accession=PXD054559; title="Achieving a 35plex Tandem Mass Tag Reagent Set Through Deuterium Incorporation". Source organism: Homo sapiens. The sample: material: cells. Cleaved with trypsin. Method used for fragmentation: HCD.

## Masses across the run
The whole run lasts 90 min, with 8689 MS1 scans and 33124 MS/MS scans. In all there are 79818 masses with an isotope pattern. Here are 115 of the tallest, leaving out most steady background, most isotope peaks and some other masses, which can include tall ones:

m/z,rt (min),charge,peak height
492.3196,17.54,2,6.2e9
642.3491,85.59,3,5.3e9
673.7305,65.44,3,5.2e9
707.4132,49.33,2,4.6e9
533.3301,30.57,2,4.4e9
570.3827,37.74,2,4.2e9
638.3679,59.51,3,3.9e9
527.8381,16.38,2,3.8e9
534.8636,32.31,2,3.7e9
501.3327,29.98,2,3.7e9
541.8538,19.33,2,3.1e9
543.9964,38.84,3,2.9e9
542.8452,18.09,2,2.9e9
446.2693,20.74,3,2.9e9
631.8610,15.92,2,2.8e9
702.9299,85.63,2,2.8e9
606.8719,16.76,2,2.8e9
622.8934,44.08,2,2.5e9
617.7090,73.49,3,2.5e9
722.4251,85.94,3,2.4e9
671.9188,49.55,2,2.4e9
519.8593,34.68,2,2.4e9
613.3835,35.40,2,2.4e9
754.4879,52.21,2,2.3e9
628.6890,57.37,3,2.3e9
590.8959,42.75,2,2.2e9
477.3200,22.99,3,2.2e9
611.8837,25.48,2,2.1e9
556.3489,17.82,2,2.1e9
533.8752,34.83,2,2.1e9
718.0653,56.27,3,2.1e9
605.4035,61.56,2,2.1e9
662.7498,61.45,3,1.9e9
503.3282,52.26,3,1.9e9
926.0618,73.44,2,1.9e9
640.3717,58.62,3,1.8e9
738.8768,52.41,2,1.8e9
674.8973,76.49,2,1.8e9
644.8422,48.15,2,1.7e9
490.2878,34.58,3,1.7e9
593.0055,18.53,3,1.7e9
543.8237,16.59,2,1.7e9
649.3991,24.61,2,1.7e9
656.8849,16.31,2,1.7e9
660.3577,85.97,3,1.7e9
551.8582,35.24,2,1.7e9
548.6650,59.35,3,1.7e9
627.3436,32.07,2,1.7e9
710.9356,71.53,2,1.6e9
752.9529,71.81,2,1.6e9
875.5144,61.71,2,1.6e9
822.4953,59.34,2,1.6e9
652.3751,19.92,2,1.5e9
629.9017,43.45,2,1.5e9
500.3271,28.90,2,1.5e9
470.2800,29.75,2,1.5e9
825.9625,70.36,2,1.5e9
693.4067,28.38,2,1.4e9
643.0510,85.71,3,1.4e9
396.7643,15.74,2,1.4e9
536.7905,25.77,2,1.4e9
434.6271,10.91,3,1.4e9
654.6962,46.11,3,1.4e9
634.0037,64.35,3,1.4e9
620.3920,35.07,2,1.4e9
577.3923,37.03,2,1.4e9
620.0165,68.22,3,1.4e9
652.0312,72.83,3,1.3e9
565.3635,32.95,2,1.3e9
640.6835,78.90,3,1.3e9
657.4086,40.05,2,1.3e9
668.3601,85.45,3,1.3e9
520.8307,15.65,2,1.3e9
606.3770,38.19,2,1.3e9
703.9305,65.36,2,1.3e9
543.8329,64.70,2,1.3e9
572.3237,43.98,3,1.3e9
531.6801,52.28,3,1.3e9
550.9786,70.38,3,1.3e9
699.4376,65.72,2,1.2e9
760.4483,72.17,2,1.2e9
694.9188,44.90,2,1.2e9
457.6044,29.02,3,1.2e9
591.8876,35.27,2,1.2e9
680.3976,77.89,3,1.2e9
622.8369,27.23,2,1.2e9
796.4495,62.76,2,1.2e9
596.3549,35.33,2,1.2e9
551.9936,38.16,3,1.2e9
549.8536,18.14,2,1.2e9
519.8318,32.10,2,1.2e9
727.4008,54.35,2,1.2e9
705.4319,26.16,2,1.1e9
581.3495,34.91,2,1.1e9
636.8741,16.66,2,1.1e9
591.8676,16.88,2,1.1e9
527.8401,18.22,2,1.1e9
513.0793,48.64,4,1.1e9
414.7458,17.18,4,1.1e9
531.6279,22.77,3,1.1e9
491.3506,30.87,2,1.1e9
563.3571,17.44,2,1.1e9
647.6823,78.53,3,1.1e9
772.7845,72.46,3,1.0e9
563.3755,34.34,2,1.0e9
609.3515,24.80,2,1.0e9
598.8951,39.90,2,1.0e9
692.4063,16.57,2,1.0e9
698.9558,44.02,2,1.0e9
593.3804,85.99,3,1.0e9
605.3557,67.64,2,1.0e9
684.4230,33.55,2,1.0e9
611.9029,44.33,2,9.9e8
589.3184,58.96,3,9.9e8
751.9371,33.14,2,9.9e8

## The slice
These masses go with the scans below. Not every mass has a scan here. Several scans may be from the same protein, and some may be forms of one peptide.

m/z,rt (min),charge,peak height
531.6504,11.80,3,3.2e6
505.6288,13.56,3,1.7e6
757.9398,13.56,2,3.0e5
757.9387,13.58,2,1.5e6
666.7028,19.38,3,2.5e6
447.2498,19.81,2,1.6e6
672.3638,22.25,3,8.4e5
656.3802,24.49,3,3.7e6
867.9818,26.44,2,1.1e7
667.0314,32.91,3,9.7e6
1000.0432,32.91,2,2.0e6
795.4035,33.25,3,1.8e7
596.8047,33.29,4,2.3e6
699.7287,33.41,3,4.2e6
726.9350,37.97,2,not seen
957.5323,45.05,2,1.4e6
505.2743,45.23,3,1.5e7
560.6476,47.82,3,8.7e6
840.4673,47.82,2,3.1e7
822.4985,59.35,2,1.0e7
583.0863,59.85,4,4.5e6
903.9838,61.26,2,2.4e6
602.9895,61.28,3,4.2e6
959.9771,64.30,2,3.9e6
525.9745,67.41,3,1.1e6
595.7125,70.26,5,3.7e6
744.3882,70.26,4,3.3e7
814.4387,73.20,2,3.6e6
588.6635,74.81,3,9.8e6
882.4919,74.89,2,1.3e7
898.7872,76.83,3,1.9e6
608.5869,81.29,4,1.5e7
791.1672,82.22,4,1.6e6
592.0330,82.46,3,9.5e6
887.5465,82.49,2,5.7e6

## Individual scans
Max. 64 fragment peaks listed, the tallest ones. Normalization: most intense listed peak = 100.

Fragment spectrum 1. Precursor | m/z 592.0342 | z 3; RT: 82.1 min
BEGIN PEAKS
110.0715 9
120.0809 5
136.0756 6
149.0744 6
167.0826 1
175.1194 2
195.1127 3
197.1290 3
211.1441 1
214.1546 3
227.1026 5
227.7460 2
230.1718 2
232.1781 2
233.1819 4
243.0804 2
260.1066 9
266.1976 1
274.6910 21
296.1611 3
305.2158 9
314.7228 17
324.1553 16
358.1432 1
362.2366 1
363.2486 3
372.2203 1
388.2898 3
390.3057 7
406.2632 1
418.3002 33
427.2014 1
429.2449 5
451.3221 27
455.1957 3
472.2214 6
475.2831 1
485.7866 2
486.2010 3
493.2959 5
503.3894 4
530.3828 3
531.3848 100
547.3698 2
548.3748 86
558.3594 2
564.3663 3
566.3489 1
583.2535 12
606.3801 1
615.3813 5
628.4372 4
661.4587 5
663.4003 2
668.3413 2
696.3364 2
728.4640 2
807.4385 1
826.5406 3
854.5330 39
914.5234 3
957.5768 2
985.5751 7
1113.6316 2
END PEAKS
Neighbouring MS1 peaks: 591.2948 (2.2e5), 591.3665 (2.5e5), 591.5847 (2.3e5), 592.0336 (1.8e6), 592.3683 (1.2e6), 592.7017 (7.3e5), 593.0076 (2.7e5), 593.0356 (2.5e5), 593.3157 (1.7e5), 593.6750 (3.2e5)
Explained peaks:
internal PP 195.1127
internal LP 211.1441
internal PE 227.1026
internal MQ 260.1066
y2^2 274.6910
intact tag 305.2158
internal PPE 324.1553
internal PEM 358.1432
a1 390.3057
b1 418.3002
y1 451.3221
internal PPEM 455.1957
internal PEMQ 486.2010
a2 503.3894
b2 531.3848
y2 548.3748
internal PPEMQ 583.2535
b3 628.4372
y3 661.4587
internal PPEMQL 696.3364
a5 826.5406
b5 854.5330
a6 957.5768
b6 985.5751
b7 1113.6316
Candidate peptides:
1. [TMTpro]-ILPPEMQLPK[TMTpro] (secure, 99%)
Source protein: Protocadherin Fat 1 (FAT1, Q14517)

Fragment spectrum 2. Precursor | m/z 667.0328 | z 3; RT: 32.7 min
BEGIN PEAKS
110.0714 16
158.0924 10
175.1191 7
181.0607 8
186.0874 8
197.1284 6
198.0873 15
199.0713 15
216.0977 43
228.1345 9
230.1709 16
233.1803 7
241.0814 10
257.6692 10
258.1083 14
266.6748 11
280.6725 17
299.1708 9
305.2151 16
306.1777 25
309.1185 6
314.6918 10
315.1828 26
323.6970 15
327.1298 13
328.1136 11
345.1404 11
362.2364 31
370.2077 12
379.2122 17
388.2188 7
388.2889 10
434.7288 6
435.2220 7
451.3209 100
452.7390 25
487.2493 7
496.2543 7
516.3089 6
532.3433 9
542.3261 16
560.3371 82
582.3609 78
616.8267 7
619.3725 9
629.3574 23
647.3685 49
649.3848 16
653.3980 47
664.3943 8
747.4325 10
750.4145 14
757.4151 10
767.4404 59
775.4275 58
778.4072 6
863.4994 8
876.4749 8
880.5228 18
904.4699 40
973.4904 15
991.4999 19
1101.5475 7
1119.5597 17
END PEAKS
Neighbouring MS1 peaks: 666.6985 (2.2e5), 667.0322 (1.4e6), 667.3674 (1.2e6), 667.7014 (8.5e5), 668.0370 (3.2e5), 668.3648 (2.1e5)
Explained peaks:
internal NA-28 158.0924
internal NA 186.0874
internal SQ-18 198.0873
internal SQ 216.0977
internal LN 228.1345
internal QE 258.1083
internal LNA 299.1708
intact tag 305.2151
internal SQE-18 327.1298
internal SQE 345.1404
b1 362.2364
y1 451.3209
a3 532.3433
b3-18 542.3261
b3 560.3371
y2 582.3609
a4 619.3725
b4-18 629.3574
b4 647.3685
y3 653.3980
a5 747.4325
y4-17 750.4145
b5-18 757.4151
y4 767.4404
b5 775.4275
y5-17 863.4994
a6 876.4749
y5 880.5228
b6 904.4699
b7-18 973.4904
b7 991.4999
b8-18 1101.5475
b8 1119.5597
Candidate peptides:
1. [TMTpro]-GPTSQESQLNAMK[TMTpro] (secure, 99%)
Source protein: Integrator complex subunit 12 (INTS12, Q96CB8)

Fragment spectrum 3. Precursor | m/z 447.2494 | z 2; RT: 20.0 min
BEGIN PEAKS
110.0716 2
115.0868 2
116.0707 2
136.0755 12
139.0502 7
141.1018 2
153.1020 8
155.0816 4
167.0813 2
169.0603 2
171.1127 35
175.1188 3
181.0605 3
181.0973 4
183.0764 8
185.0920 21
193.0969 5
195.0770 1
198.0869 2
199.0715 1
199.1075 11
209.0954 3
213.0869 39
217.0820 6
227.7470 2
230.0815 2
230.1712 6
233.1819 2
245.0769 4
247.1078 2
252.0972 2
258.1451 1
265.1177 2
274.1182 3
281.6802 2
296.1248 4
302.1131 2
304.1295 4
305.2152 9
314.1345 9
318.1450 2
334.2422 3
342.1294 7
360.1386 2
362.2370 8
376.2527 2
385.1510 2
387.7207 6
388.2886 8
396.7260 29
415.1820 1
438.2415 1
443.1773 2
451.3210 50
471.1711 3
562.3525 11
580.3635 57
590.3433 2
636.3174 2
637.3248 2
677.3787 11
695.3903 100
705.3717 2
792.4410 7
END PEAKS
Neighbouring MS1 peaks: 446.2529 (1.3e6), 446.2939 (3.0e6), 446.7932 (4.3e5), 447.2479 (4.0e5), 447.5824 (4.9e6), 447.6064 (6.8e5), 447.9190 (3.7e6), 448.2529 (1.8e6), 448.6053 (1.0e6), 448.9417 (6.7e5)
Explained peaks: no ion series assigned
Candidate peptides: unassigned

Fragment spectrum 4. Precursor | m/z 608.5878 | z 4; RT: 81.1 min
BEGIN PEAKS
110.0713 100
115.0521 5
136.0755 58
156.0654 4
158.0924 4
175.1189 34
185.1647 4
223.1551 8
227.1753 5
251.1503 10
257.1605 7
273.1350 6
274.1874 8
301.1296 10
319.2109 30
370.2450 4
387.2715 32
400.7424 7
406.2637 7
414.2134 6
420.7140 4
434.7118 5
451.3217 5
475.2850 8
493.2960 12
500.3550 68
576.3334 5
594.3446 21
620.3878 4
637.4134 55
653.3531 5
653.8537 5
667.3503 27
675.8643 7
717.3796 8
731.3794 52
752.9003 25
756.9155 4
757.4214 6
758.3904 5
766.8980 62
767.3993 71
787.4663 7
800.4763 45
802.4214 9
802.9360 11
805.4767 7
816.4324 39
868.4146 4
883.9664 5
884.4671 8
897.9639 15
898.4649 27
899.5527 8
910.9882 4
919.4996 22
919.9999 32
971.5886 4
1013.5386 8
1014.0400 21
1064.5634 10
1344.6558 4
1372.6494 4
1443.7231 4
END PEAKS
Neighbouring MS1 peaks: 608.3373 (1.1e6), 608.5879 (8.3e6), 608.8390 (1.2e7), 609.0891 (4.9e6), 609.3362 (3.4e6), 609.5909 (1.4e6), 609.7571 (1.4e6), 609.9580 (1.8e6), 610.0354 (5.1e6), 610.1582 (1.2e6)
Explained peaks:
H immonium 110.0713
Y immonium 136.0755
y1-17 158.0924
y1 175.1189
internal HL-28 223.1551
internal LL 227.1753
internal HL 251.1503
y2-17 257.1605
internal YH-28 273.1350
y2 274.1874
internal YH 301.1296
y5^2 319.2109
y3-17 370.2450
y3 387.2715
y6^2 400.7424
b1 406.2637
internal YHL 414.2134
b2-18 475.2850
b2 493.2960
y4 500.3550
b3-18 576.3334
b3 594.3446
y5-17 620.3878
y5 637.4134
b9^2 667.3503
b10^2 731.3794
y12^2 756.9155
y12^2+i 757.4214
b11-17^2 758.3904
b11^2 766.8980
b11^2+i 767.3993
y6 800.4763
b12^2 816.4324
b13^2 897.9639
b13^2+i 898.4649
y7 899.5527
y15-17^2 910.9882
b6 919.4996
y17^2 1013.5386
Candidate peptides:
1. [TMTpro]-TSTPLDREEQAVYHLLVR (secure, 99%)
Source protein: Protocadherin Fat 1 (FAT1, Q14517)

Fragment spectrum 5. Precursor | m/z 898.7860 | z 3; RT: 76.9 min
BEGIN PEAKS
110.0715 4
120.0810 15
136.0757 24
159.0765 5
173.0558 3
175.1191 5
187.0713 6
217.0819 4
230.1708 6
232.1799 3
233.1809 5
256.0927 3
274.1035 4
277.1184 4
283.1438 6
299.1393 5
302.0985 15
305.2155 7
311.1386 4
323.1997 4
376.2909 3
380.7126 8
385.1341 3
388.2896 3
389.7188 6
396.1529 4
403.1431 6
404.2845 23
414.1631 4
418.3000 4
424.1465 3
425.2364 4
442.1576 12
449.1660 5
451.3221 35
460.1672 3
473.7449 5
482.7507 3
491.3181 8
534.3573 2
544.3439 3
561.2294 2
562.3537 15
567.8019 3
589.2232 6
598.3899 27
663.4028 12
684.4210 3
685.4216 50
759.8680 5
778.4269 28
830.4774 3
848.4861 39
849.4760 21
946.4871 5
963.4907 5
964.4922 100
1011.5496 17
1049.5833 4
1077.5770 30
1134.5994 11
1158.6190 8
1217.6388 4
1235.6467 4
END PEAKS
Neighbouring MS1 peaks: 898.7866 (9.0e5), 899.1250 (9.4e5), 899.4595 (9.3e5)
Explained peaks:
F immonium 120.0810
Y immonium 136.0757
internal SA 159.0765
internal N[Deamidated]G 173.0558
internal DA 187.0713
internal TD 217.0819
internal GTN[Deamidated]-18 256.0927
internal GTN[Deamidated] 274.1035
internal EF 277.1184
internal FY-28 283.1438
internal DAD 302.0985
intact tag 305.2155
internal FY 311.1386
a1 376.2909
b1 404.2845
internal N[Deamidated]GEF 449.1660
y1 451.3221
b2 491.3181
a3 534.3573
b3-18 544.3439
b3 562.3537
y2 598.3899
b4 663.4028
y3 685.4216
b5 778.4269
y4-18 830.4774
y4 848.4861
b7-18 946.4871
b7 964.4922
y5 1011.5496
a8 1049.5833
b8 1077.5770
b9 1134.5994
y6 1158.6190
b10-18 1217.6388
b10 1235.6467
Candidate peptides:
1. [TMTpro]-VSATDADIGTN[Deamidated]GEFYYSFK[TMTpro] (probable, 90%)
Source protein: Protocadherin Fat 1 (FAT1, Q14517)

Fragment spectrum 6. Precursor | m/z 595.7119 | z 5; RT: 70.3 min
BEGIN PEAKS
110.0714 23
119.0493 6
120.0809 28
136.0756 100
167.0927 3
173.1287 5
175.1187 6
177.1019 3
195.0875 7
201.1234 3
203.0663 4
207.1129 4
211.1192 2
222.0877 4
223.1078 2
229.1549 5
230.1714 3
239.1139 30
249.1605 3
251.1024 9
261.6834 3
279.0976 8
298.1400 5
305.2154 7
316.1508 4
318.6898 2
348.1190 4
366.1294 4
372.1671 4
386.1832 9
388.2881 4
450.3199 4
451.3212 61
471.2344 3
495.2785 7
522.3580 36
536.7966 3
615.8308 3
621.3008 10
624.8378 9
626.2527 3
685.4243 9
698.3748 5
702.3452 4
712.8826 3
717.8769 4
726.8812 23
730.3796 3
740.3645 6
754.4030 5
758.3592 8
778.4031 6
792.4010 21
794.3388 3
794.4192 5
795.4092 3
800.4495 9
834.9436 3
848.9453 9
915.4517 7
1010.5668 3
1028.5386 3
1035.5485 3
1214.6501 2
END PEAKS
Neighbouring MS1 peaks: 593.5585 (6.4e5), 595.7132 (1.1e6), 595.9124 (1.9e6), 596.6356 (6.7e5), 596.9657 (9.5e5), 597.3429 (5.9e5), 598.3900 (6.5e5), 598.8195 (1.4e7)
Explained peaks:
H immonium 110.0714
F immonium 120.0809
Y immonium 136.0756
internal SL-28 173.1287
internal SL 201.1234
internal DS 203.0663
a2 211.1192
b2 239.1139
internal YD-28 251.1024
y2^2 261.6834
internal YD 279.0976
internal DSL-18 298.1400
intact tag 305.2154
internal DSL 316.1508
internal YDS-18 348.1190
internal YDS 366.1294
b3 386.1832
y1 451.3212
b7^2 495.2785
y2 522.3580
b8-18^2 536.7966
b10-18^2 615.8308
b10^2 624.8378
y3 685.4243
b11^2 698.3748
b12-18^2 717.8769
b12^2 726.8812
b13^2 792.4010
y4 800.4495
b14^2 848.9453
Candidate peptides:
1. THFGGGK[TMTpro]TTGFGMIYDSLDYAK[TMTpro] (secure, 99%)
Source protein: Small ribosomal subunit protein eS24 (RPS24, P62847)

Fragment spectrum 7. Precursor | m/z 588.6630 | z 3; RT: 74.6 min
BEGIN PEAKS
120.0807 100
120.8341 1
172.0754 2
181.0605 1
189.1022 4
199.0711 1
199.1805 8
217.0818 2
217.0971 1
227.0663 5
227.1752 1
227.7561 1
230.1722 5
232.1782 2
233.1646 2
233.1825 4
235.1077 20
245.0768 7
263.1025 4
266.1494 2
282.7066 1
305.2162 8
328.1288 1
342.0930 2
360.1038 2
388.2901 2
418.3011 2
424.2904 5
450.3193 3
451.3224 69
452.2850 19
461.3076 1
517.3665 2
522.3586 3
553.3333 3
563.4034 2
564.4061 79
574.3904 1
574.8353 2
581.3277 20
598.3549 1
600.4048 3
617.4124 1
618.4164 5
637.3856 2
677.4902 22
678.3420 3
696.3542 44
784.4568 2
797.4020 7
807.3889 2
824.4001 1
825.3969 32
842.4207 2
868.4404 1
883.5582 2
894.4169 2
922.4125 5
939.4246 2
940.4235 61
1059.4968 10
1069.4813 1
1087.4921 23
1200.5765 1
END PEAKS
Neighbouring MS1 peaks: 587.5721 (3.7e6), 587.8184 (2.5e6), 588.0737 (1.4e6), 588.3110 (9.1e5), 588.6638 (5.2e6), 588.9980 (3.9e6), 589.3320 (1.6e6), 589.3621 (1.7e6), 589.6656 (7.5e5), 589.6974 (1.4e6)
Explained peaks:
F immonium 120.0807
internal IL-28 199.1805
internal ED-28 217.0818
internal ED-18 227.0663
internal IL 227.1752
internal N[Deamidated]F-28 235.1077
internal ED 245.0768
internal N[Deamidated]F 263.1025
y2^2 282.7066
intact tag 305.2162
internal DEN[Deamidated]-18 342.0930
internal DEN[Deamidated] 360.1038
a1 424.2904
y1 451.3224
b1 452.2850
a2 553.3333
y2 564.4061
b2 581.3277
y3 677.4902
b3-18 678.3420
b3 696.3542
a4 797.4020
b4-18 807.3889
b4 825.3969
b5-18 922.4125
b5 940.4235
a6 1059.4968
b6-18 1069.4813
b6 1087.4921
b7 1200.5765
Candidate peptides:
1. [TMTpro]-FEDEN[Deamidated]FILK[TMTpro] (secure, 99%)
Source protein: Peptidyl-prolyl cis-trans isomerase A (PPIA, P62937)

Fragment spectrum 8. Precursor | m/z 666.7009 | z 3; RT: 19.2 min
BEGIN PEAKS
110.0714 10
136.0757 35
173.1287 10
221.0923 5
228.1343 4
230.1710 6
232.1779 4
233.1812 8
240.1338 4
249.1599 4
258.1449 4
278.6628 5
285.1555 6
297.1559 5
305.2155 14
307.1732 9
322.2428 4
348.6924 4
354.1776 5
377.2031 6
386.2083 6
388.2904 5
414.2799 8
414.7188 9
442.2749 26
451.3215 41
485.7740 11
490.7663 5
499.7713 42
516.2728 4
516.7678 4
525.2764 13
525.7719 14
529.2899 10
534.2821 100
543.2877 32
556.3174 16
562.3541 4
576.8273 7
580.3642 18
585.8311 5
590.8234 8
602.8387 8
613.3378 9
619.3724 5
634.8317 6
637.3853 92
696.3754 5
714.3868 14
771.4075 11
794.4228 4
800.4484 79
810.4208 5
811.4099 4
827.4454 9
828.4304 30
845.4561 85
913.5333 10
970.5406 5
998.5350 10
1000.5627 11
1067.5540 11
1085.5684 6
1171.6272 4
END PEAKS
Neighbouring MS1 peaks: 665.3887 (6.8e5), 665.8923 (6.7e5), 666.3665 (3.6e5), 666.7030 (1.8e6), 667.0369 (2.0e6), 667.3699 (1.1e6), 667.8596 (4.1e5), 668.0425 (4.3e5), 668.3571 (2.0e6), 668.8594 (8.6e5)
Explained peaks:
H immonium 110.0714
Y immonium 136.0757
internal YG 221.0923
internal GK[Acetyl] 228.1343
internal K[Acetyl]S-18 240.1338
internal K[Acetyl]S 258.1449
b2^2 278.6628
internal GGK[Acetyl] 285.1555
intact tag 305.2155
b3^2 307.1732
b4-18^2 348.6924
b5-18^2 377.2031
b5^2 386.2083
a1 414.2799
b6^2 414.7188
b1 442.2749
y1 451.3215
b7-18^2 490.7663
b7^2 499.7713
b8-18^2 534.2821
b8^2 543.2877
b2 556.3174
y2-18 562.3541
y2 580.3642
b9-18^2 590.8234
b3 613.3378
y3-18 619.3724
y3 637.3853
b4-18 696.3754
b4 714.3868
b5 771.4075
y4 800.4484
b6-18 810.4208
b6-17 811.4099
b6 828.4304
y5 913.5333
a7 970.5406
b7 998.5350
y6 1000.5627
b8-18 1067.5540
b8 1085.5684
Candidate peptides:
1. [TMTpro]-HNGTGGK[Acetyl]SIYGEK[TMTpro] (probable, 90%)
Source protein: Peptidyl-prolyl cis-trans isomerase A (PPIA, P62937)

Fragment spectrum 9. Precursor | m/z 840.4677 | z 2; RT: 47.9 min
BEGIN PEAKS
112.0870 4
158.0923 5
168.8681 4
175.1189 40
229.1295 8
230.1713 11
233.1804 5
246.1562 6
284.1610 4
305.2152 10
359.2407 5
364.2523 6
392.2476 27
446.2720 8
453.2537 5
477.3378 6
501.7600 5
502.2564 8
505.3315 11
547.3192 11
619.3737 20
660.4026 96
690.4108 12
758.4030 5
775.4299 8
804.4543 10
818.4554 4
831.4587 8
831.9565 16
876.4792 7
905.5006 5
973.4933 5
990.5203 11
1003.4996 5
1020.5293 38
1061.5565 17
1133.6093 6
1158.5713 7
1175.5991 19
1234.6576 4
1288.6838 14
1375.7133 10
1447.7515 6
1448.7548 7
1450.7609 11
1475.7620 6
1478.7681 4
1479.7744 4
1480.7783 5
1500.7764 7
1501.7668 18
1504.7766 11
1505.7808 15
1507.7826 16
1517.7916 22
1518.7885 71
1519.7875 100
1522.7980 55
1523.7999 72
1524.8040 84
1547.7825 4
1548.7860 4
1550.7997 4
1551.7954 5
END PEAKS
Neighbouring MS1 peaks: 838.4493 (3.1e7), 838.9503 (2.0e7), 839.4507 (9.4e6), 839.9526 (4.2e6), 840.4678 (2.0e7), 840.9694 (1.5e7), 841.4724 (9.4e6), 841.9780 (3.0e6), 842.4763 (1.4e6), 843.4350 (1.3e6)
Explained peaks:
R-17 immonium 112.0870
y1-17 158.0923
y1 175.1189
y2-17 229.1295
y2 246.1562
intact tag 305.2152
y3 359.2407
a1 364.2523
b1 392.2476
y4 446.2720
a2 477.3378
b2 505.3315
y5 547.3192
b3 619.3737
y6 660.4026
b4 690.4108
y7-17 758.4030
y7 775.4299
b5 804.4543
precursor-18^2 831.4587
precursor-17^2 831.9565
y8 876.4792
b6 905.5006
y9-17 973.4933
y9 990.5203
b7-17 1003.4996
b7 1020.5293
y10 1061.5565
b8 1133.6093
y11-17 1158.5713
y11 1175.5991
b9 1234.6576
y12 1288.6838
Candidate peptides:
1. [TMTpro]-SLNANTDITSLAR (secure, 99%)
Source protein: Kinesin-associated protein 3 (KIFAP3, Q92845)

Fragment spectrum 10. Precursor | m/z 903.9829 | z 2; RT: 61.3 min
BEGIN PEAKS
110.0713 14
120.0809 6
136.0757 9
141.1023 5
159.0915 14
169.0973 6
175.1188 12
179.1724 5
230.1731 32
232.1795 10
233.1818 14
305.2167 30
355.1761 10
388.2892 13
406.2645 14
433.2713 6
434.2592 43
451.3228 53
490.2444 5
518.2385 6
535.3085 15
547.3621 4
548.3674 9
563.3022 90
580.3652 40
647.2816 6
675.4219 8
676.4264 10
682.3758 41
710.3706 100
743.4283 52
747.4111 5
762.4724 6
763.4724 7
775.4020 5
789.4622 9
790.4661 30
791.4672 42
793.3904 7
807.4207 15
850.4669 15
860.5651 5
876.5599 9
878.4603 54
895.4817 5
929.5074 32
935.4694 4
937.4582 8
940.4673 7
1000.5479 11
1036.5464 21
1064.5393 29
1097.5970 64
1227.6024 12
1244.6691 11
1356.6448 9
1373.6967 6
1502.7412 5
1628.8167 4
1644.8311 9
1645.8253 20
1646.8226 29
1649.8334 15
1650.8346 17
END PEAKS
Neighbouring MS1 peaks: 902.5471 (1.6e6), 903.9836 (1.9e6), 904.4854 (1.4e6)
Explained peaks:
F immonium 120.0809
Y immonium 136.0757
internal PA-28 141.1023
W immonium 159.0915
internal PA 169.0973
intact tag 305.2167
internal PAW 355.1761
a1 406.2645
b1 434.2592
y1 451.3228
internal PAWY 518.2385
a2 535.3085
b2 563.3022
y2 580.3652
internal PAWYE 647.2816
a3 682.3758
b3 710.3706
y3 743.4283
b4 807.4207
a5 850.4669
b5 878.4603
y4 929.5074
y5 1000.5479
a6 1036.5464
b6 1064.5393
y6 1097.5970
b7 1227.6024
y7 1244.6691
b8 1356.6448
y8 1373.6967
Candidate peptides:
1. [TMTpro]-EEFPAWYEK[TMTpro] (secure, 99%)
Source protein: Tyrosine-protein kinase BAZ1B (BAZ1B, Q9UIG0)

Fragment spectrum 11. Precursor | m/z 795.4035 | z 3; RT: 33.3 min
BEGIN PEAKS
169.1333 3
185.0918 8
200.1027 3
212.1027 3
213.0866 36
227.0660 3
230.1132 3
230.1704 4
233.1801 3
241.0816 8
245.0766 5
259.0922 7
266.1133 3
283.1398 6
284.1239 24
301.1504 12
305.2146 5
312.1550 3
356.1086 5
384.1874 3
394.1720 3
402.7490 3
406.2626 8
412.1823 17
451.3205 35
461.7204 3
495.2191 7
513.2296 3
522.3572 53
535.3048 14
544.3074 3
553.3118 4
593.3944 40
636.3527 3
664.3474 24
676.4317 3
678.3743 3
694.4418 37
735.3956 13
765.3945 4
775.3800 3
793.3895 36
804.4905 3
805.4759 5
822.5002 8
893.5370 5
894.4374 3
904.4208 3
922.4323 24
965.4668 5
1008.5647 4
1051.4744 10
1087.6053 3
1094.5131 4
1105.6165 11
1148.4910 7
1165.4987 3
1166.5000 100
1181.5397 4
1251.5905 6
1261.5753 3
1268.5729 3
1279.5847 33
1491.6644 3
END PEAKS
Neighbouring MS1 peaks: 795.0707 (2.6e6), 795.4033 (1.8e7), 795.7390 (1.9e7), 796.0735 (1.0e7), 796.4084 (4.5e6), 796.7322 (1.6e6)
Explained peaks:
internal PD-28 185.0918
internal AQ 200.1027
internal QT-18 212.1027
internal PD 213.0866
internal ED-18 227.0660
internal QT 230.1132
internal EE-18 241.0816
internal ED 245.0766
internal EE 259.0922
internal AQT-18 283.1398
internal PDA 284.1239
internal AQT 301.1504
intact tag 305.2146
y5-18^2 402.7490
b1 406.2626
internal PDAQ 412.1823
y1 451.3205
internal PDAQT 513.2296
y2 522.3572
b2 535.3048
y8-18^2 544.3074
y8^2 553.3118
y3 593.3944
a3 636.3527
b3 664.3474
y4-18 676.4317
y4 694.4418
a4 765.3945
b4-18 775.3800
b4 793.3895
y5-18 804.4905
y5-17 805.4759
y5 822.5002
y6 893.5370
a5 894.4374
b5-18 904.4208
b5 922.4323
y7 1008.5647
b6 1051.4744
y8-18 1087.6053
y8 1105.6165
b7-18 1148.4910
b7 1166.5000
a8 1251.5905
b8-18 1261.5753
b8 1279.5847
b10 1491.6644
Candidate peptides:
1. [TMTpro]-TEEEEEDLPDAQTAAK[TMTpro] (secure, 99%)
Source protein: Regulator of G-protein signaling 10 (RGS10, O43665)
Apparently also in the isolation window: [TMTpro]-QTSGGPVDASSEYQQELER [z=3] - b4 678.3743, b5 735.3956, y7 965.4668, y8 1094.5131, y9 1181.5397, y10 1268.5729

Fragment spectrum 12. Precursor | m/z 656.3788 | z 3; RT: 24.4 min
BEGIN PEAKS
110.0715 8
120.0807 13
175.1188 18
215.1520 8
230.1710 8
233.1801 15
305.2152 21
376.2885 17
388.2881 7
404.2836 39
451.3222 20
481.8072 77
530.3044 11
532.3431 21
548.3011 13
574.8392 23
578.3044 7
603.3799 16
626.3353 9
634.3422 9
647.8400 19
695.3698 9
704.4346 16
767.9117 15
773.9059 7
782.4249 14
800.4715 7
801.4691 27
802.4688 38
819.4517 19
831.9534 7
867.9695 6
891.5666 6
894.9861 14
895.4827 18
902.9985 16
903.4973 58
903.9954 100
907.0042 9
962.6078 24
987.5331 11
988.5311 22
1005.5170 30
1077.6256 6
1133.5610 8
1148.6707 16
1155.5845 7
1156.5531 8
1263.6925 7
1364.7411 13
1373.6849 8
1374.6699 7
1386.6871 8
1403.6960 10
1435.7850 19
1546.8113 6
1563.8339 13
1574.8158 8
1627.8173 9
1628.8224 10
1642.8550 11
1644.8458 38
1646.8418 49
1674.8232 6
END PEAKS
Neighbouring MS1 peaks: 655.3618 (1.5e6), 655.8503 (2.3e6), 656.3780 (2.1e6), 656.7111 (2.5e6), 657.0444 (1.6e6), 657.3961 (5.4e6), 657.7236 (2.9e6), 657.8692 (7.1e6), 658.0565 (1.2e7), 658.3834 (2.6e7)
Explained peaks:
intact tag 305.2152
a1 376.2885
b1 404.2836
y1 451.3222
y6^2 481.8072
b2 532.3431
y8^2 574.8392
b3 603.3799
b4 704.4346
y12-17^2 773.9059
y12^2 782.4249
b5 819.4517
y5 891.5666
y6 962.6078
b7 1005.5170
y7 1077.6256
b9 1133.5610
y8 1148.6707
y9 1263.6925
y10 1364.7411
y11 1435.7850
y12-17 1546.8113
y12 1563.8339
Candidate peptides:
1. [TMTpro]-VQATDADAGLNRK[TMTpro] (secure, 99%)
Source protein: Protocadherin Fat 1 (FAT1, Q14517)

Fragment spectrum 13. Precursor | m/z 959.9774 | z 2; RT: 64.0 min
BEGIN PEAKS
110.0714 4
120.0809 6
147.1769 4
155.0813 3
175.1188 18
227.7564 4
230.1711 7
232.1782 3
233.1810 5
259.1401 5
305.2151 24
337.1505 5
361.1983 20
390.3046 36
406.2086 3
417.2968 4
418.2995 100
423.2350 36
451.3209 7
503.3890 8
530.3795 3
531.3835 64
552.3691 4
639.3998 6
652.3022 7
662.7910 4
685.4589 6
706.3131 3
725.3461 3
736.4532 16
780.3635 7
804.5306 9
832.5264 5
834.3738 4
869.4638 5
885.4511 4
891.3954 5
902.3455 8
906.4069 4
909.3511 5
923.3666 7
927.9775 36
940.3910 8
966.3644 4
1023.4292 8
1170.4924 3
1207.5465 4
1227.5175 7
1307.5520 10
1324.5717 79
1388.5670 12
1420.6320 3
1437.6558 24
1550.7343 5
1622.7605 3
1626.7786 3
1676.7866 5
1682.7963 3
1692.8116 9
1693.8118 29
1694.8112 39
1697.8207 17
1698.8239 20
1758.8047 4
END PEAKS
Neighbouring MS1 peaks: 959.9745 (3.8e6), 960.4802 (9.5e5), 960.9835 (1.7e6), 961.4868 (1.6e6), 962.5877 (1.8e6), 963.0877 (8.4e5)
Explained peaks:
F immonium 120.0809
internal PG 155.0813
y1 175.1188
y2-17 259.1401
intact tag 305.2151
a1 390.3046
y3-17 406.2086
b1 418.2995
y3 423.2350
a2 503.3890
b2 531.3835
y6 652.3022
b4 685.4589
y7 780.3635
a5 804.5306
b5 832.5264
y8-17 923.3666
precursor-64^2 927.9775
y8 940.3910
y9-64 1023.4292
y10-64 1170.4924
y11-64 1227.5175
y12-64 1324.5717
y12 1388.5670
y13-64 1437.6558
b12-17 1626.7786
Candidate peptides:
1. [TMTpro]-IIPGFM[Oxidation]C[Carbamidomethyl]QGGDFTR (secure, 99%)
Source protein: Peptidyl-prolyl cis-trans isomerase A (PPIA, P62937) (or a close relative)

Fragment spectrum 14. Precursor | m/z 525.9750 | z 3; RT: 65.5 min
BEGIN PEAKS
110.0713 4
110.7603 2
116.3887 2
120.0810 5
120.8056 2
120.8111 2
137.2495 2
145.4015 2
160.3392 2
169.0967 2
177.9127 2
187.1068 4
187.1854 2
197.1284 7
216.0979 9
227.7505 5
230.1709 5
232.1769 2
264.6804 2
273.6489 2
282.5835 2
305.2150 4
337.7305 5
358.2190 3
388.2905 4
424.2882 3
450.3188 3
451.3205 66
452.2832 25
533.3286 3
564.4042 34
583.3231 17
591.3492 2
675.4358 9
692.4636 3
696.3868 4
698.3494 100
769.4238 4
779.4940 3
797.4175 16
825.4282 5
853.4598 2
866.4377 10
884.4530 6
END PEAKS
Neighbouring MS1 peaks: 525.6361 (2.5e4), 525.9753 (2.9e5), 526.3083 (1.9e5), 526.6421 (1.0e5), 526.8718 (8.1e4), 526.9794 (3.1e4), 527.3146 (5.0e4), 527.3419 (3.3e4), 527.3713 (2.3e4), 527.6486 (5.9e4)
Explained peaks:
F immonium 120.0810
internal VS-18 169.0967
internal VS 187.1068
internal SQ 216.0979
intact tag 305.2150
a1 424.2882
y1 451.3205
b1 452.2832
y2 564.4042
b2 583.3231
y3-17 675.4358
y3 692.4636
b3 698.3494
a4 769.4238
y4 779.4940
b4 797.4175
b5-18 866.4377
b5 884.4530
Candidate peptides:
1. [TMTpro]-FMDVSQLK[TMTpro] (secure, 99%)
Source protein: Zinc finger and BTB domain-containing protein 24 (ZBTB24, O43167)

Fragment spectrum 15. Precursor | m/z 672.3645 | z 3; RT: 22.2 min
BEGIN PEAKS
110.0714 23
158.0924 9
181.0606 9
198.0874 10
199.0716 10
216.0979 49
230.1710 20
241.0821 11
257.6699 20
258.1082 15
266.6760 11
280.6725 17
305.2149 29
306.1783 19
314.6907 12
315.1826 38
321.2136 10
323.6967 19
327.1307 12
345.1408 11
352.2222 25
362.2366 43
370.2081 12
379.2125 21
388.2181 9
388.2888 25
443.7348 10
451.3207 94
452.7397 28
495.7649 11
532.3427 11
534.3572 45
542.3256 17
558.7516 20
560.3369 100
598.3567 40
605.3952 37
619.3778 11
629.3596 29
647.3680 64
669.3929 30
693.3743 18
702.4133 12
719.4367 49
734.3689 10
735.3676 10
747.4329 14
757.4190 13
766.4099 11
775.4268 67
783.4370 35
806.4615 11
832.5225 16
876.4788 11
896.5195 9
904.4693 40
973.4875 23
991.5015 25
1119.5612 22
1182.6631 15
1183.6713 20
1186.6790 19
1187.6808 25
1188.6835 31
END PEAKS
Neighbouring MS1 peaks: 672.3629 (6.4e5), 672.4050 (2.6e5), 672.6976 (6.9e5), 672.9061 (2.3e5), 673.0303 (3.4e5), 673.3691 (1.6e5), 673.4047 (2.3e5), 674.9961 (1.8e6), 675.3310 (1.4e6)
Compared with scan 2, the neutral mass is about 16.00 Da heavier. Shared peaks include scan 2's b1, b3, b4, b5, b6, b7, b8 and y1. Shifted by that mass: that scan's y2 to 598.3567, y3 to 669.3929, y4 to 783.4370, y5 to 896.5195.
Explained peaks:
internal SQ-18 198.0874
internal SQ 216.0979
internal QE 258.1082
intact tag 305.2149
internal SQE-18 327.1307
internal SQE 345.1408
b1 362.2366
y1 451.3207
a3 532.3427
y2-64 534.3572
b3-18 542.3256
b3 560.3369
y2 598.3567
y3-64 605.3952
a4 619.3778
b4-18 629.3596
b4 647.3680
y3 669.3929
y4-64 719.4367
a5 747.4329
b5-18 757.4190
y4-17 766.4099
b5 775.4268
y4 783.4370
y5-64 832.5225
a6 876.4788
y5 896.5195
b6 904.4693
b7-18 973.4875
b7 991.5015
b8 1119.5612
Candidate peptides:
1. [TMTpro]-GPTSQESQLNAM[Oxidation]K[TMTpro] (secure, 99%)
Source protein: Integrator complex subunit 12 (INTS12, Q96CB8)

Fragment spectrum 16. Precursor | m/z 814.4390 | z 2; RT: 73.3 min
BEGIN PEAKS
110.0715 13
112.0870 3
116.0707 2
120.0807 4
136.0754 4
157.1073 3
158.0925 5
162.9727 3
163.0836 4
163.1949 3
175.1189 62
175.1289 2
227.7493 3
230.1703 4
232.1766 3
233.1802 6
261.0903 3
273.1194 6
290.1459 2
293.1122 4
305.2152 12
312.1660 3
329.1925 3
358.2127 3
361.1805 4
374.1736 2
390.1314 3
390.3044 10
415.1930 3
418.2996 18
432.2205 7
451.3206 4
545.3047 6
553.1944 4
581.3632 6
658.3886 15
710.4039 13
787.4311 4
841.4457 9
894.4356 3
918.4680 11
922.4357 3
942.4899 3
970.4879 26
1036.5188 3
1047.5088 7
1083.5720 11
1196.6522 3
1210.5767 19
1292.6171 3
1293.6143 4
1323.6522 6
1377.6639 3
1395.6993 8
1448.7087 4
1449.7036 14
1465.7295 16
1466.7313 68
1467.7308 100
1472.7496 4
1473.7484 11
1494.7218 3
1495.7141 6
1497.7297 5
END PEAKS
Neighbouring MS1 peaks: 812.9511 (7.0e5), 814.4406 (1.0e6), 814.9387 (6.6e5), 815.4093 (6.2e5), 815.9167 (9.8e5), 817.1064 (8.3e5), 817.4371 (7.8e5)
Explained peaks:
R-17 immonium 112.0870
Y immonium 136.0754
y1-18 157.1073
y1-17 158.0925
y1 175.1189
internal EM 261.0903
y2-17 273.1194
y2 290.1459
internal YE 293.1122
intact tag 305.2152
y3 361.1805
internal MEI 374.1736
internal EME 390.1314
a1 390.3044
y4-17 415.1930
b1 418.2996
y4 432.2205
y5 545.3047
internal YEME 553.1944
b2 581.3632
y6 658.3886
b3 710.4039
y7 787.4311
b4 841.4457
y8 918.4680
a5 942.4899
b5 970.4879
y9 1047.5088
b6 1083.5720
b7 1196.6522
y10 1210.5767
Candidate peptides:
1. [TMTpro]-LYEMEILAADR (secure, 99%)
Source protein: Protocadherin Fat 1 (FAT1, Q14517)

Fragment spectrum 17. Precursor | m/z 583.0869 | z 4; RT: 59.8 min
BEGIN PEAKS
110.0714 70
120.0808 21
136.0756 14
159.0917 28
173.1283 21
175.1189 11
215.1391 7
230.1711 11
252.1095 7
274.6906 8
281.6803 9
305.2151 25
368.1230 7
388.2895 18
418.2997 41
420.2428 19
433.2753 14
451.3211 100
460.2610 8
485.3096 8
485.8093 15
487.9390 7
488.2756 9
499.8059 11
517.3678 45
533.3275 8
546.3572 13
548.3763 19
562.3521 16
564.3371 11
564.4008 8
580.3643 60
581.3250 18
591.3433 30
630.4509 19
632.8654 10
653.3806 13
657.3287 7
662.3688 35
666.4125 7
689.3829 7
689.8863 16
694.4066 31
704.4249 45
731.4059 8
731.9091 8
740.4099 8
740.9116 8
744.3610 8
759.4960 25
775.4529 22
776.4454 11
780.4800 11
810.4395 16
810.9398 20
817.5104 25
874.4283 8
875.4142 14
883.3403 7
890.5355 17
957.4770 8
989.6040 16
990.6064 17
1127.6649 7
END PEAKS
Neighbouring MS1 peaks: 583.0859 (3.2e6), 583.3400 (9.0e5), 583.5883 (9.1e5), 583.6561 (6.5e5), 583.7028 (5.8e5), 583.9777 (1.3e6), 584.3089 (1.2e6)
Explained peaks:
H immonium 110.0714
y2-18^2 281.6803
intact tag 305.2151
b1 418.2997
y1 451.3211
b2 517.3678
y2-18 562.3521
y2 580.3643
b3 630.4509
b9^2 689.3829
b4 759.4960
y4 780.4800
b12-17^2 810.4395
b12-17^2+i 810.9398
b5 890.5355
b6 989.6040
b6+i 990.6064
Candidate peptides:
1. [TMTpro]-LVLEMVHHNTASLEK[TMTpro] (secure, 99%)
Source protein: Tyrosine-protein kinase BAZ1B (BAZ1B, Q9UIG0)

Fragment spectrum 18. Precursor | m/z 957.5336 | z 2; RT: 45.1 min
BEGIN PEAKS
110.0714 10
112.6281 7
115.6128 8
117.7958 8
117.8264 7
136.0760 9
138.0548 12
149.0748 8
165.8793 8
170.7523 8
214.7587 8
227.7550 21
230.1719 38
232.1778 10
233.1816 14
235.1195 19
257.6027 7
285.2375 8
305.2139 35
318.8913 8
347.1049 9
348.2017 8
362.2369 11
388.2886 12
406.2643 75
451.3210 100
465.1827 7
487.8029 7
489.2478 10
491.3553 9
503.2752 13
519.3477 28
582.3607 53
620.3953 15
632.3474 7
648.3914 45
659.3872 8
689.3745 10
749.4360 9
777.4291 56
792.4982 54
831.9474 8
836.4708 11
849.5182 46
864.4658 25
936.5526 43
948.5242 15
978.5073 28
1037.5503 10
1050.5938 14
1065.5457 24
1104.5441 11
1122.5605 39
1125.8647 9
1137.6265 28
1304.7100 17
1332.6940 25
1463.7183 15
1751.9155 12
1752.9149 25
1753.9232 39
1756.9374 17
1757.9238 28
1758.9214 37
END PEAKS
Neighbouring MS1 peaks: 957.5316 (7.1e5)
Explained peaks:
intact tag 305.2139
b1 406.2643
y1 451.3210
a2 491.3553
b2 519.3477
y2 582.3607
a3 620.3953
b3 648.3914
a4 749.4360
b4 777.4291
y4 792.4982
a5 836.4708
y5 849.5182
b5 864.4658
y6 936.5526
precursor-18^2 948.5242
b6 978.5073
a7 1037.5503
y7 1050.5938
b7 1065.5457
b8-18 1104.5441
b8 1122.5605
y8 1137.6265
a10 1304.7100
b10 1332.6940
Candidate peptides:
1. [TMTpro]-TLEESNSGPLMK[TMTpro] (secure, 99%)
Source protein: Protein phosphatase 1D (PPM1D, O15297)

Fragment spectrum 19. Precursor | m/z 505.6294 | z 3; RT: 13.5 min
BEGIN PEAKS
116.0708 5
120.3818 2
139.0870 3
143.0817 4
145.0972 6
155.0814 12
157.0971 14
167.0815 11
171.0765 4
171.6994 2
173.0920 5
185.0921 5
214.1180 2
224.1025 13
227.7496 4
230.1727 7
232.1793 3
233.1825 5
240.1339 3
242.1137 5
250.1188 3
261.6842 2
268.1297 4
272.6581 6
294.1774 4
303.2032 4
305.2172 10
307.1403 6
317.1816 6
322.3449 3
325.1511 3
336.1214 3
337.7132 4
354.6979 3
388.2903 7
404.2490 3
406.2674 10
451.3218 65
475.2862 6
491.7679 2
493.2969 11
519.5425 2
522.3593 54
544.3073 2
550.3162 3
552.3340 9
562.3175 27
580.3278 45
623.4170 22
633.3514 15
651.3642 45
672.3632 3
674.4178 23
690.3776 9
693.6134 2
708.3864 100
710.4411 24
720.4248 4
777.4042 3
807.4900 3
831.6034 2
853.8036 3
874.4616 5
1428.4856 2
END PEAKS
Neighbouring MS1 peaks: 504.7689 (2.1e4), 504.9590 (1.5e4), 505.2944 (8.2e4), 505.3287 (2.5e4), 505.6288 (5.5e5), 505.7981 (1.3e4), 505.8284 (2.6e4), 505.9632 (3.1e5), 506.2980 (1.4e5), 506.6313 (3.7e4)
Explained peaks:
internal TA-28 145.0972
internal GP 155.0814
internal PS-28 157.0971
internal PS-18 167.0815
internal TA 173.0920
internal PS 185.0921
internal GPS-18 224.1025
internal GPS 242.1137
y2^2 261.6842
y3-18^2 303.2032
intact tag 305.2172
y5^2 404.2490
b1 406.2674
y1 451.3218
b2-18 475.2862
b2 493.2969
y2 522.3593
a3 552.3340
b3-18 562.3175
b3 580.3278
y3 623.4170
b4-18 633.3514
b4 651.3642
b5-18 690.3776
b5 708.3864
y4 710.4411
y5 807.4900
b7-18 874.4616
Candidate peptides:
1. [TMTpro]-TSSAGPSTAK[TMTpro] (secure, 99%)
Source protein: Integrator complex subunit 12 (INTS12, Q96CB8)

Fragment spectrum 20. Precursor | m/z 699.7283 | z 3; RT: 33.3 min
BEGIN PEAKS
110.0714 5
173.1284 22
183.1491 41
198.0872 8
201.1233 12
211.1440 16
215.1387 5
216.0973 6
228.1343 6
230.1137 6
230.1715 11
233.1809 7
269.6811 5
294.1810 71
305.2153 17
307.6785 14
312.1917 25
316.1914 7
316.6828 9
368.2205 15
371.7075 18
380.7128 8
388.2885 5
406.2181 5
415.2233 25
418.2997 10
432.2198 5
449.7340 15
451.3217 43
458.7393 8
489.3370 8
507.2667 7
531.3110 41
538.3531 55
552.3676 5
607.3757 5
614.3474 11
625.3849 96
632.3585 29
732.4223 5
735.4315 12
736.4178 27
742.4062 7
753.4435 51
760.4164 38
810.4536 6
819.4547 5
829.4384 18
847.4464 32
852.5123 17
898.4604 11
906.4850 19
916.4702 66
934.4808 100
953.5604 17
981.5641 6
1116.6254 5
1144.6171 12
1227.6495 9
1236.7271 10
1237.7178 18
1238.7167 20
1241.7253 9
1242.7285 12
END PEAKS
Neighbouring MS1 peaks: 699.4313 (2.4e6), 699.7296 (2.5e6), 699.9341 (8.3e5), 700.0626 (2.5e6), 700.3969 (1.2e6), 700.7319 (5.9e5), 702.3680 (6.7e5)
Explained peaks:
internal TV-28 173.1284
internal PI-28 183.1491
internal QS-18 198.0872
internal TV 201.1233
internal PI 211.1440
internal IT 215.1387
internal QS 216.0973
internal VQ 228.1343
internal TQ 230.1137
y2^2 269.6811
internal PIT-18 294.1810
intact tag 305.2153
internal PIT 312.1917
y4-18^2 368.2205
y1 451.3217
b2 531.3110
y2 538.3531
y3-18 607.3757
b3-18 614.3474
y3 625.3849
b3 632.3585
a4 732.4223
y4-18 735.4315
y4-17 736.4178
b4-18 742.4062
y4 753.4435
b4 760.4164
a5 819.4547
b5-18 829.4384
b5 847.4464
y5 852.5123
a6 906.4850
b6-18 916.4702
b6 934.4808
y6 953.5604
a8 1116.6254
b8 1144.6171
b9-18 1227.6495
Candidate peptides:
1. [TMTpro]-PETQSSPITVQSSK[TMTpro] (secure, 99%)
Source protein: Integrator complex subunit 12 (INTS12, Q96CB8)

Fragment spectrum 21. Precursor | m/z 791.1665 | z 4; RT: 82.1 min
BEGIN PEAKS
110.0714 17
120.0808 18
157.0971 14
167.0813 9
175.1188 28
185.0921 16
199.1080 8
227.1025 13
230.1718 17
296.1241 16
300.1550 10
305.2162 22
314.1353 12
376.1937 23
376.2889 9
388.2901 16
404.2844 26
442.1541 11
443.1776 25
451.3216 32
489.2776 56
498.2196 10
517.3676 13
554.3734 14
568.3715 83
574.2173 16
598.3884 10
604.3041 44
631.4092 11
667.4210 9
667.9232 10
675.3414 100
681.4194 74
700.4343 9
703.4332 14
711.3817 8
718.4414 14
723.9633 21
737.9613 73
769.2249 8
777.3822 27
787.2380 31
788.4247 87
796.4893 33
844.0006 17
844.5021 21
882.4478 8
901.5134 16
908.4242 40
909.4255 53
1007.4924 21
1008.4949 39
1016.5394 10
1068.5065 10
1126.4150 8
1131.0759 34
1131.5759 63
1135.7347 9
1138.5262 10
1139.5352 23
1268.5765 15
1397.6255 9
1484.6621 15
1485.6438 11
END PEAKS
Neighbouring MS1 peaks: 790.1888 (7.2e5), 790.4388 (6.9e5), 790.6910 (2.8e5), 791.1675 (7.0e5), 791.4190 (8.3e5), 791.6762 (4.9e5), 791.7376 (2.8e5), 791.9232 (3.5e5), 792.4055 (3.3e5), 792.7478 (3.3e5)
Explained peaks:
y1 175.1188
internal PE-28 199.1080
internal PE 227.1025
internal LGE 300.1550
intact tag 305.2162
y3 376.1937
a1 376.2889
b1 404.2844
internal PDGGD 442.1541
y4 489.2776
b2 517.3676
b5^2 568.3715
y5 604.3041
y6 675.3414
b7^2 681.4194
b4 703.4332
b8^2 737.9613
y7 788.4247
b10^2 844.0006
b10^2+i 844.5021
y8 901.5134
y9 1016.5394
b16^2 1131.0759
y10 1131.5759
b5 1135.7347
Candidate peptides:
1. [TMTpro]-VLGEK[TMTpro]PELPDGGDDDDIIADISNR (secure, 99%)
Source protein: Scinderin (SCIN, Q9Y6U3)

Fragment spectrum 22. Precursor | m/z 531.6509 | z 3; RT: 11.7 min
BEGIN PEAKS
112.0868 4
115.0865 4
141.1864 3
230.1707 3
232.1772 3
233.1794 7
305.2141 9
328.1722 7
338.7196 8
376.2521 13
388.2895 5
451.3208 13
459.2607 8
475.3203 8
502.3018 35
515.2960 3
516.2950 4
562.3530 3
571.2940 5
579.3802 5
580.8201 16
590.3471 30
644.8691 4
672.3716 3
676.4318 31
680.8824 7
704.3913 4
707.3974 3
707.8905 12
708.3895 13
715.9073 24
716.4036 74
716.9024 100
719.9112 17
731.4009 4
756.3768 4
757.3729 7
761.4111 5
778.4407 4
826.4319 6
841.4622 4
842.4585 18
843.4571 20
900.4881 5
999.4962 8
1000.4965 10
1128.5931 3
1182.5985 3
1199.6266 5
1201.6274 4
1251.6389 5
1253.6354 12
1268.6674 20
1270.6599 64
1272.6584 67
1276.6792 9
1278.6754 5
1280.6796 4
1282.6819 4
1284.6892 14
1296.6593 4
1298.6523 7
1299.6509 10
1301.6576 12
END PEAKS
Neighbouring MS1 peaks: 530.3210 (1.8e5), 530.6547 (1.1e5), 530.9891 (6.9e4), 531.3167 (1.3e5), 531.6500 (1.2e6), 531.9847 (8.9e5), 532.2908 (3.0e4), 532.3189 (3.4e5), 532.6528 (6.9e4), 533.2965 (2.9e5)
Explained peaks:
R-17 immonium 112.0868
intact tag 305.2141
internal NGR 328.1722
y3^2 338.7196
b1 376.2521
y1 451.3208
b6^2 459.2607
b2 475.3203
y6^2 502.3018
a3 562.3530
y2 579.3802
b3 590.3471
y3 676.4318
b4 704.3913
b5 761.4111
b6-17 900.4881
Candidate peptides:
1. [TMTpro]-AVDNGRPQK[TMTpro] (secure, 99%)
Source protein: Protocadherin Fat 1 (FAT1, Q14517) (or a close relative)

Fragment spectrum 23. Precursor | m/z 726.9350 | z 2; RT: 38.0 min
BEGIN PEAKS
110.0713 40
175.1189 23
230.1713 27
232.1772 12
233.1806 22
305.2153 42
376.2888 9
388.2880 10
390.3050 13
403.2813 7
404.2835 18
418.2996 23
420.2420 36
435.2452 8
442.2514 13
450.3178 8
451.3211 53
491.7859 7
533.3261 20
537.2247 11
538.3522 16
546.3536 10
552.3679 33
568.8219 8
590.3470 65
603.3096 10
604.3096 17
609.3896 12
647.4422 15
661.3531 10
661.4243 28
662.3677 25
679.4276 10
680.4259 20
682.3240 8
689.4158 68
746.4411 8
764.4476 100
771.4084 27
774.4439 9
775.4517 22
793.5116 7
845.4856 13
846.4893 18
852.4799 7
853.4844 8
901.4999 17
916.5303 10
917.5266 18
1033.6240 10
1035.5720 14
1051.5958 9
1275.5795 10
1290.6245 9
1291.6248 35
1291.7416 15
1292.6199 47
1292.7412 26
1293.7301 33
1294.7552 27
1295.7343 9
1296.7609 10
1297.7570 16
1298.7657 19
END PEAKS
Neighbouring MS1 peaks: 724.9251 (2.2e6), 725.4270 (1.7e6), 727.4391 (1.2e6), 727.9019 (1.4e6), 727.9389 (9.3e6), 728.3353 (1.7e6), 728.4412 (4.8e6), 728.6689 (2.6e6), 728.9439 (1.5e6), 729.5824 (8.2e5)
Explained peaks:
intact tag 305.2153
b1 420.2420
y1 451.3211
b2 533.3261
y2 552.3679
b3 590.3470
a4 661.4243
b4 689.4158
y4-18 746.4411
y4 764.4476
y5-17 846.4893
b6 901.4999
y7 1033.6240
Candidate peptides:
1. [TMTpro]-DLGVPDTK[TMTpro] (secure, 99%)
Source protein: Monocarboxylate transporter 4 (SLC16A3, O15427)

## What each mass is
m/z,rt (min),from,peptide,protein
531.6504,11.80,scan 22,[TMTpro]-AVDNGRPQK[TMTpro],FAT1 (or a close relative)
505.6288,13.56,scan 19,[TMTpro]-TSSAGPSTAK[TMTpro],INTS12
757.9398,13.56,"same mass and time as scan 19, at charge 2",[TMTpro]-TSSAGPSTAK[TMTpro],INTS12
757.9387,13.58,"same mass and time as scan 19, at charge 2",[TMTpro]-TSSAGPSTAK[TMTpro],INTS12
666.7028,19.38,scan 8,[TMTpro]-HNGTGGK[Acetyl]SIYGEK[TMTpro],PPIA
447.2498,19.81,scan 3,unassigned,-
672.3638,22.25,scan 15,[TMTpro]-GPTSQESQLNAM[Oxidation]K[TMTpro],INTS12
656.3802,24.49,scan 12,[TMTpro]-VQATDADAGLNRK[TMTpro],FAT1
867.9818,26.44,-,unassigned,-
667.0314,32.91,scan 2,[TMTpro]-GPTSQESQLNAMK[TMTpro],INTS12
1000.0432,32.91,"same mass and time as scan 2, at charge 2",[TMTpro]-GPTSQESQLNAMK[TMTpro],INTS12
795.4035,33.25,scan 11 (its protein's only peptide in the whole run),[TMTpro]-TEEEEEDLPDAQTAAK[TMTpro],RGS10 (rests on one peptide)
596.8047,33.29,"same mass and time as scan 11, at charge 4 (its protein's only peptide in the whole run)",[TMTpro]-TEEEEEDLPDAQTAAK[TMTpro],RGS10 (rests on one peptide)
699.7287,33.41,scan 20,[TMTpro]-PETQSSPITVQSSK[TMTpro],INTS12
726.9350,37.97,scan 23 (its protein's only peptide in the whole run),[TMTpro]-DLGVPDTK[TMTpro],SLC16A3 (rests on one peptide)
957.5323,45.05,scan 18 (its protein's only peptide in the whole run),[TMTpro]-TLEESNSGPLMK[TMTpro],PPM1D (rests on one peptide)
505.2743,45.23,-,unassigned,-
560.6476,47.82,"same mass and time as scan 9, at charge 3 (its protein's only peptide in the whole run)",[TMTpro]-SLNANTDITSLAR,KIFAP3 (rests on one peptide)
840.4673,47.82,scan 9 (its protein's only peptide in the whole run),[TMTpro]-SLNANTDITSLAR,KIFAP3 (rests on one peptide)
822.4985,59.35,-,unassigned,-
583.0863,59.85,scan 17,[TMTpro]-LVLEMVHHNTASLEK[TMTpro],BAZ1B
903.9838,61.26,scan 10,[TMTpro]-EEFPAWYEK[TMTpro],BAZ1B
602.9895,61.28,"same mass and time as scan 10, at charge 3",[TMTpro]-EEFPAWYEK[TMTpro],BAZ1B
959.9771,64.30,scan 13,[TMTpro]-IIPGFM[Oxidation]C[Carbamidomethyl]QGGDFTR,PPIA (or a close relative)
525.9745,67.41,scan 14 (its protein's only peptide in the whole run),[TMTpro]-FMDVSQLK[TMTpro],ZBTB24 (rests on one peptide)
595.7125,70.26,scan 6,THFGGGK[TMTpro]TTGFGMIYDSLDYAK[TMTpro],RPS24
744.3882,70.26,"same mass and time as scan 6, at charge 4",THFGGGK[TMTpro]TTGFGMIYDSLDYAK[TMTpro],RPS24
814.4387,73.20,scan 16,[TMTpro]-LYEMEILAADR,FAT1
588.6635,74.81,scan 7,[TMTpro]-FEDEN[Deamidated]FILK[TMTpro],PPIA
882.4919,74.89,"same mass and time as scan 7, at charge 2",[TMTpro]-FEDEN[Deamidated]FILK[TMTpro],PPIA
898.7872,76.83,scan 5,[TMTpro]-VSATDADIGTN[Deamidated]GEFYYSFK[TMTpro],FAT1
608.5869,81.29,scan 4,[TMTpro]-TSTPLDREEQAVYHLLVR,FAT1
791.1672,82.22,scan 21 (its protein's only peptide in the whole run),[TMTpro]-VLGEK[TMTpro]PELPDGGDDDDIIADISNR,SCIN (rests on one peptide)
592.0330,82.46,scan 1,[TMTpro]-ILPPEMQLPK[TMTpro],FAT1
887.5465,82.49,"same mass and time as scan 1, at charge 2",[TMTpro]-ILPPEMQLPK[TMTpro],FAT1

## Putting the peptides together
- Scans 1, 4, 5, 12, 16 and 22: 6 peptides of Protocadherin Fat 1 (FAT1, Q14517). These scans cover residues 171-189, 217-227, 1327-1335, 2693-2702, 3081-3098 and 3147-3159 of its 4588 residues. 1 of the peptides could also come from a close relative.
- Scans 2, 15, 19 and 20: 3 peptides of Integrator complex subunit 12 (INTS12, Q96CB8). These scans cover residues 123-136, 300-309 and 434-446 of its 462 residues.
- Scans 7, 8 and 13: 3 peptides of Peptidyl-prolyl cis-trans isomerase A (PPIA, P62937). These scans cover residues 56-91 of its 165 residues. 1 of the peptides could also come from a close relative.
- Scans 10 and 17: 2 peptides of Tyrosine-protein kinase BAZ1B (BAZ1B, Q9UIG0). These scans cover residues 78-101 of its 1483 residues.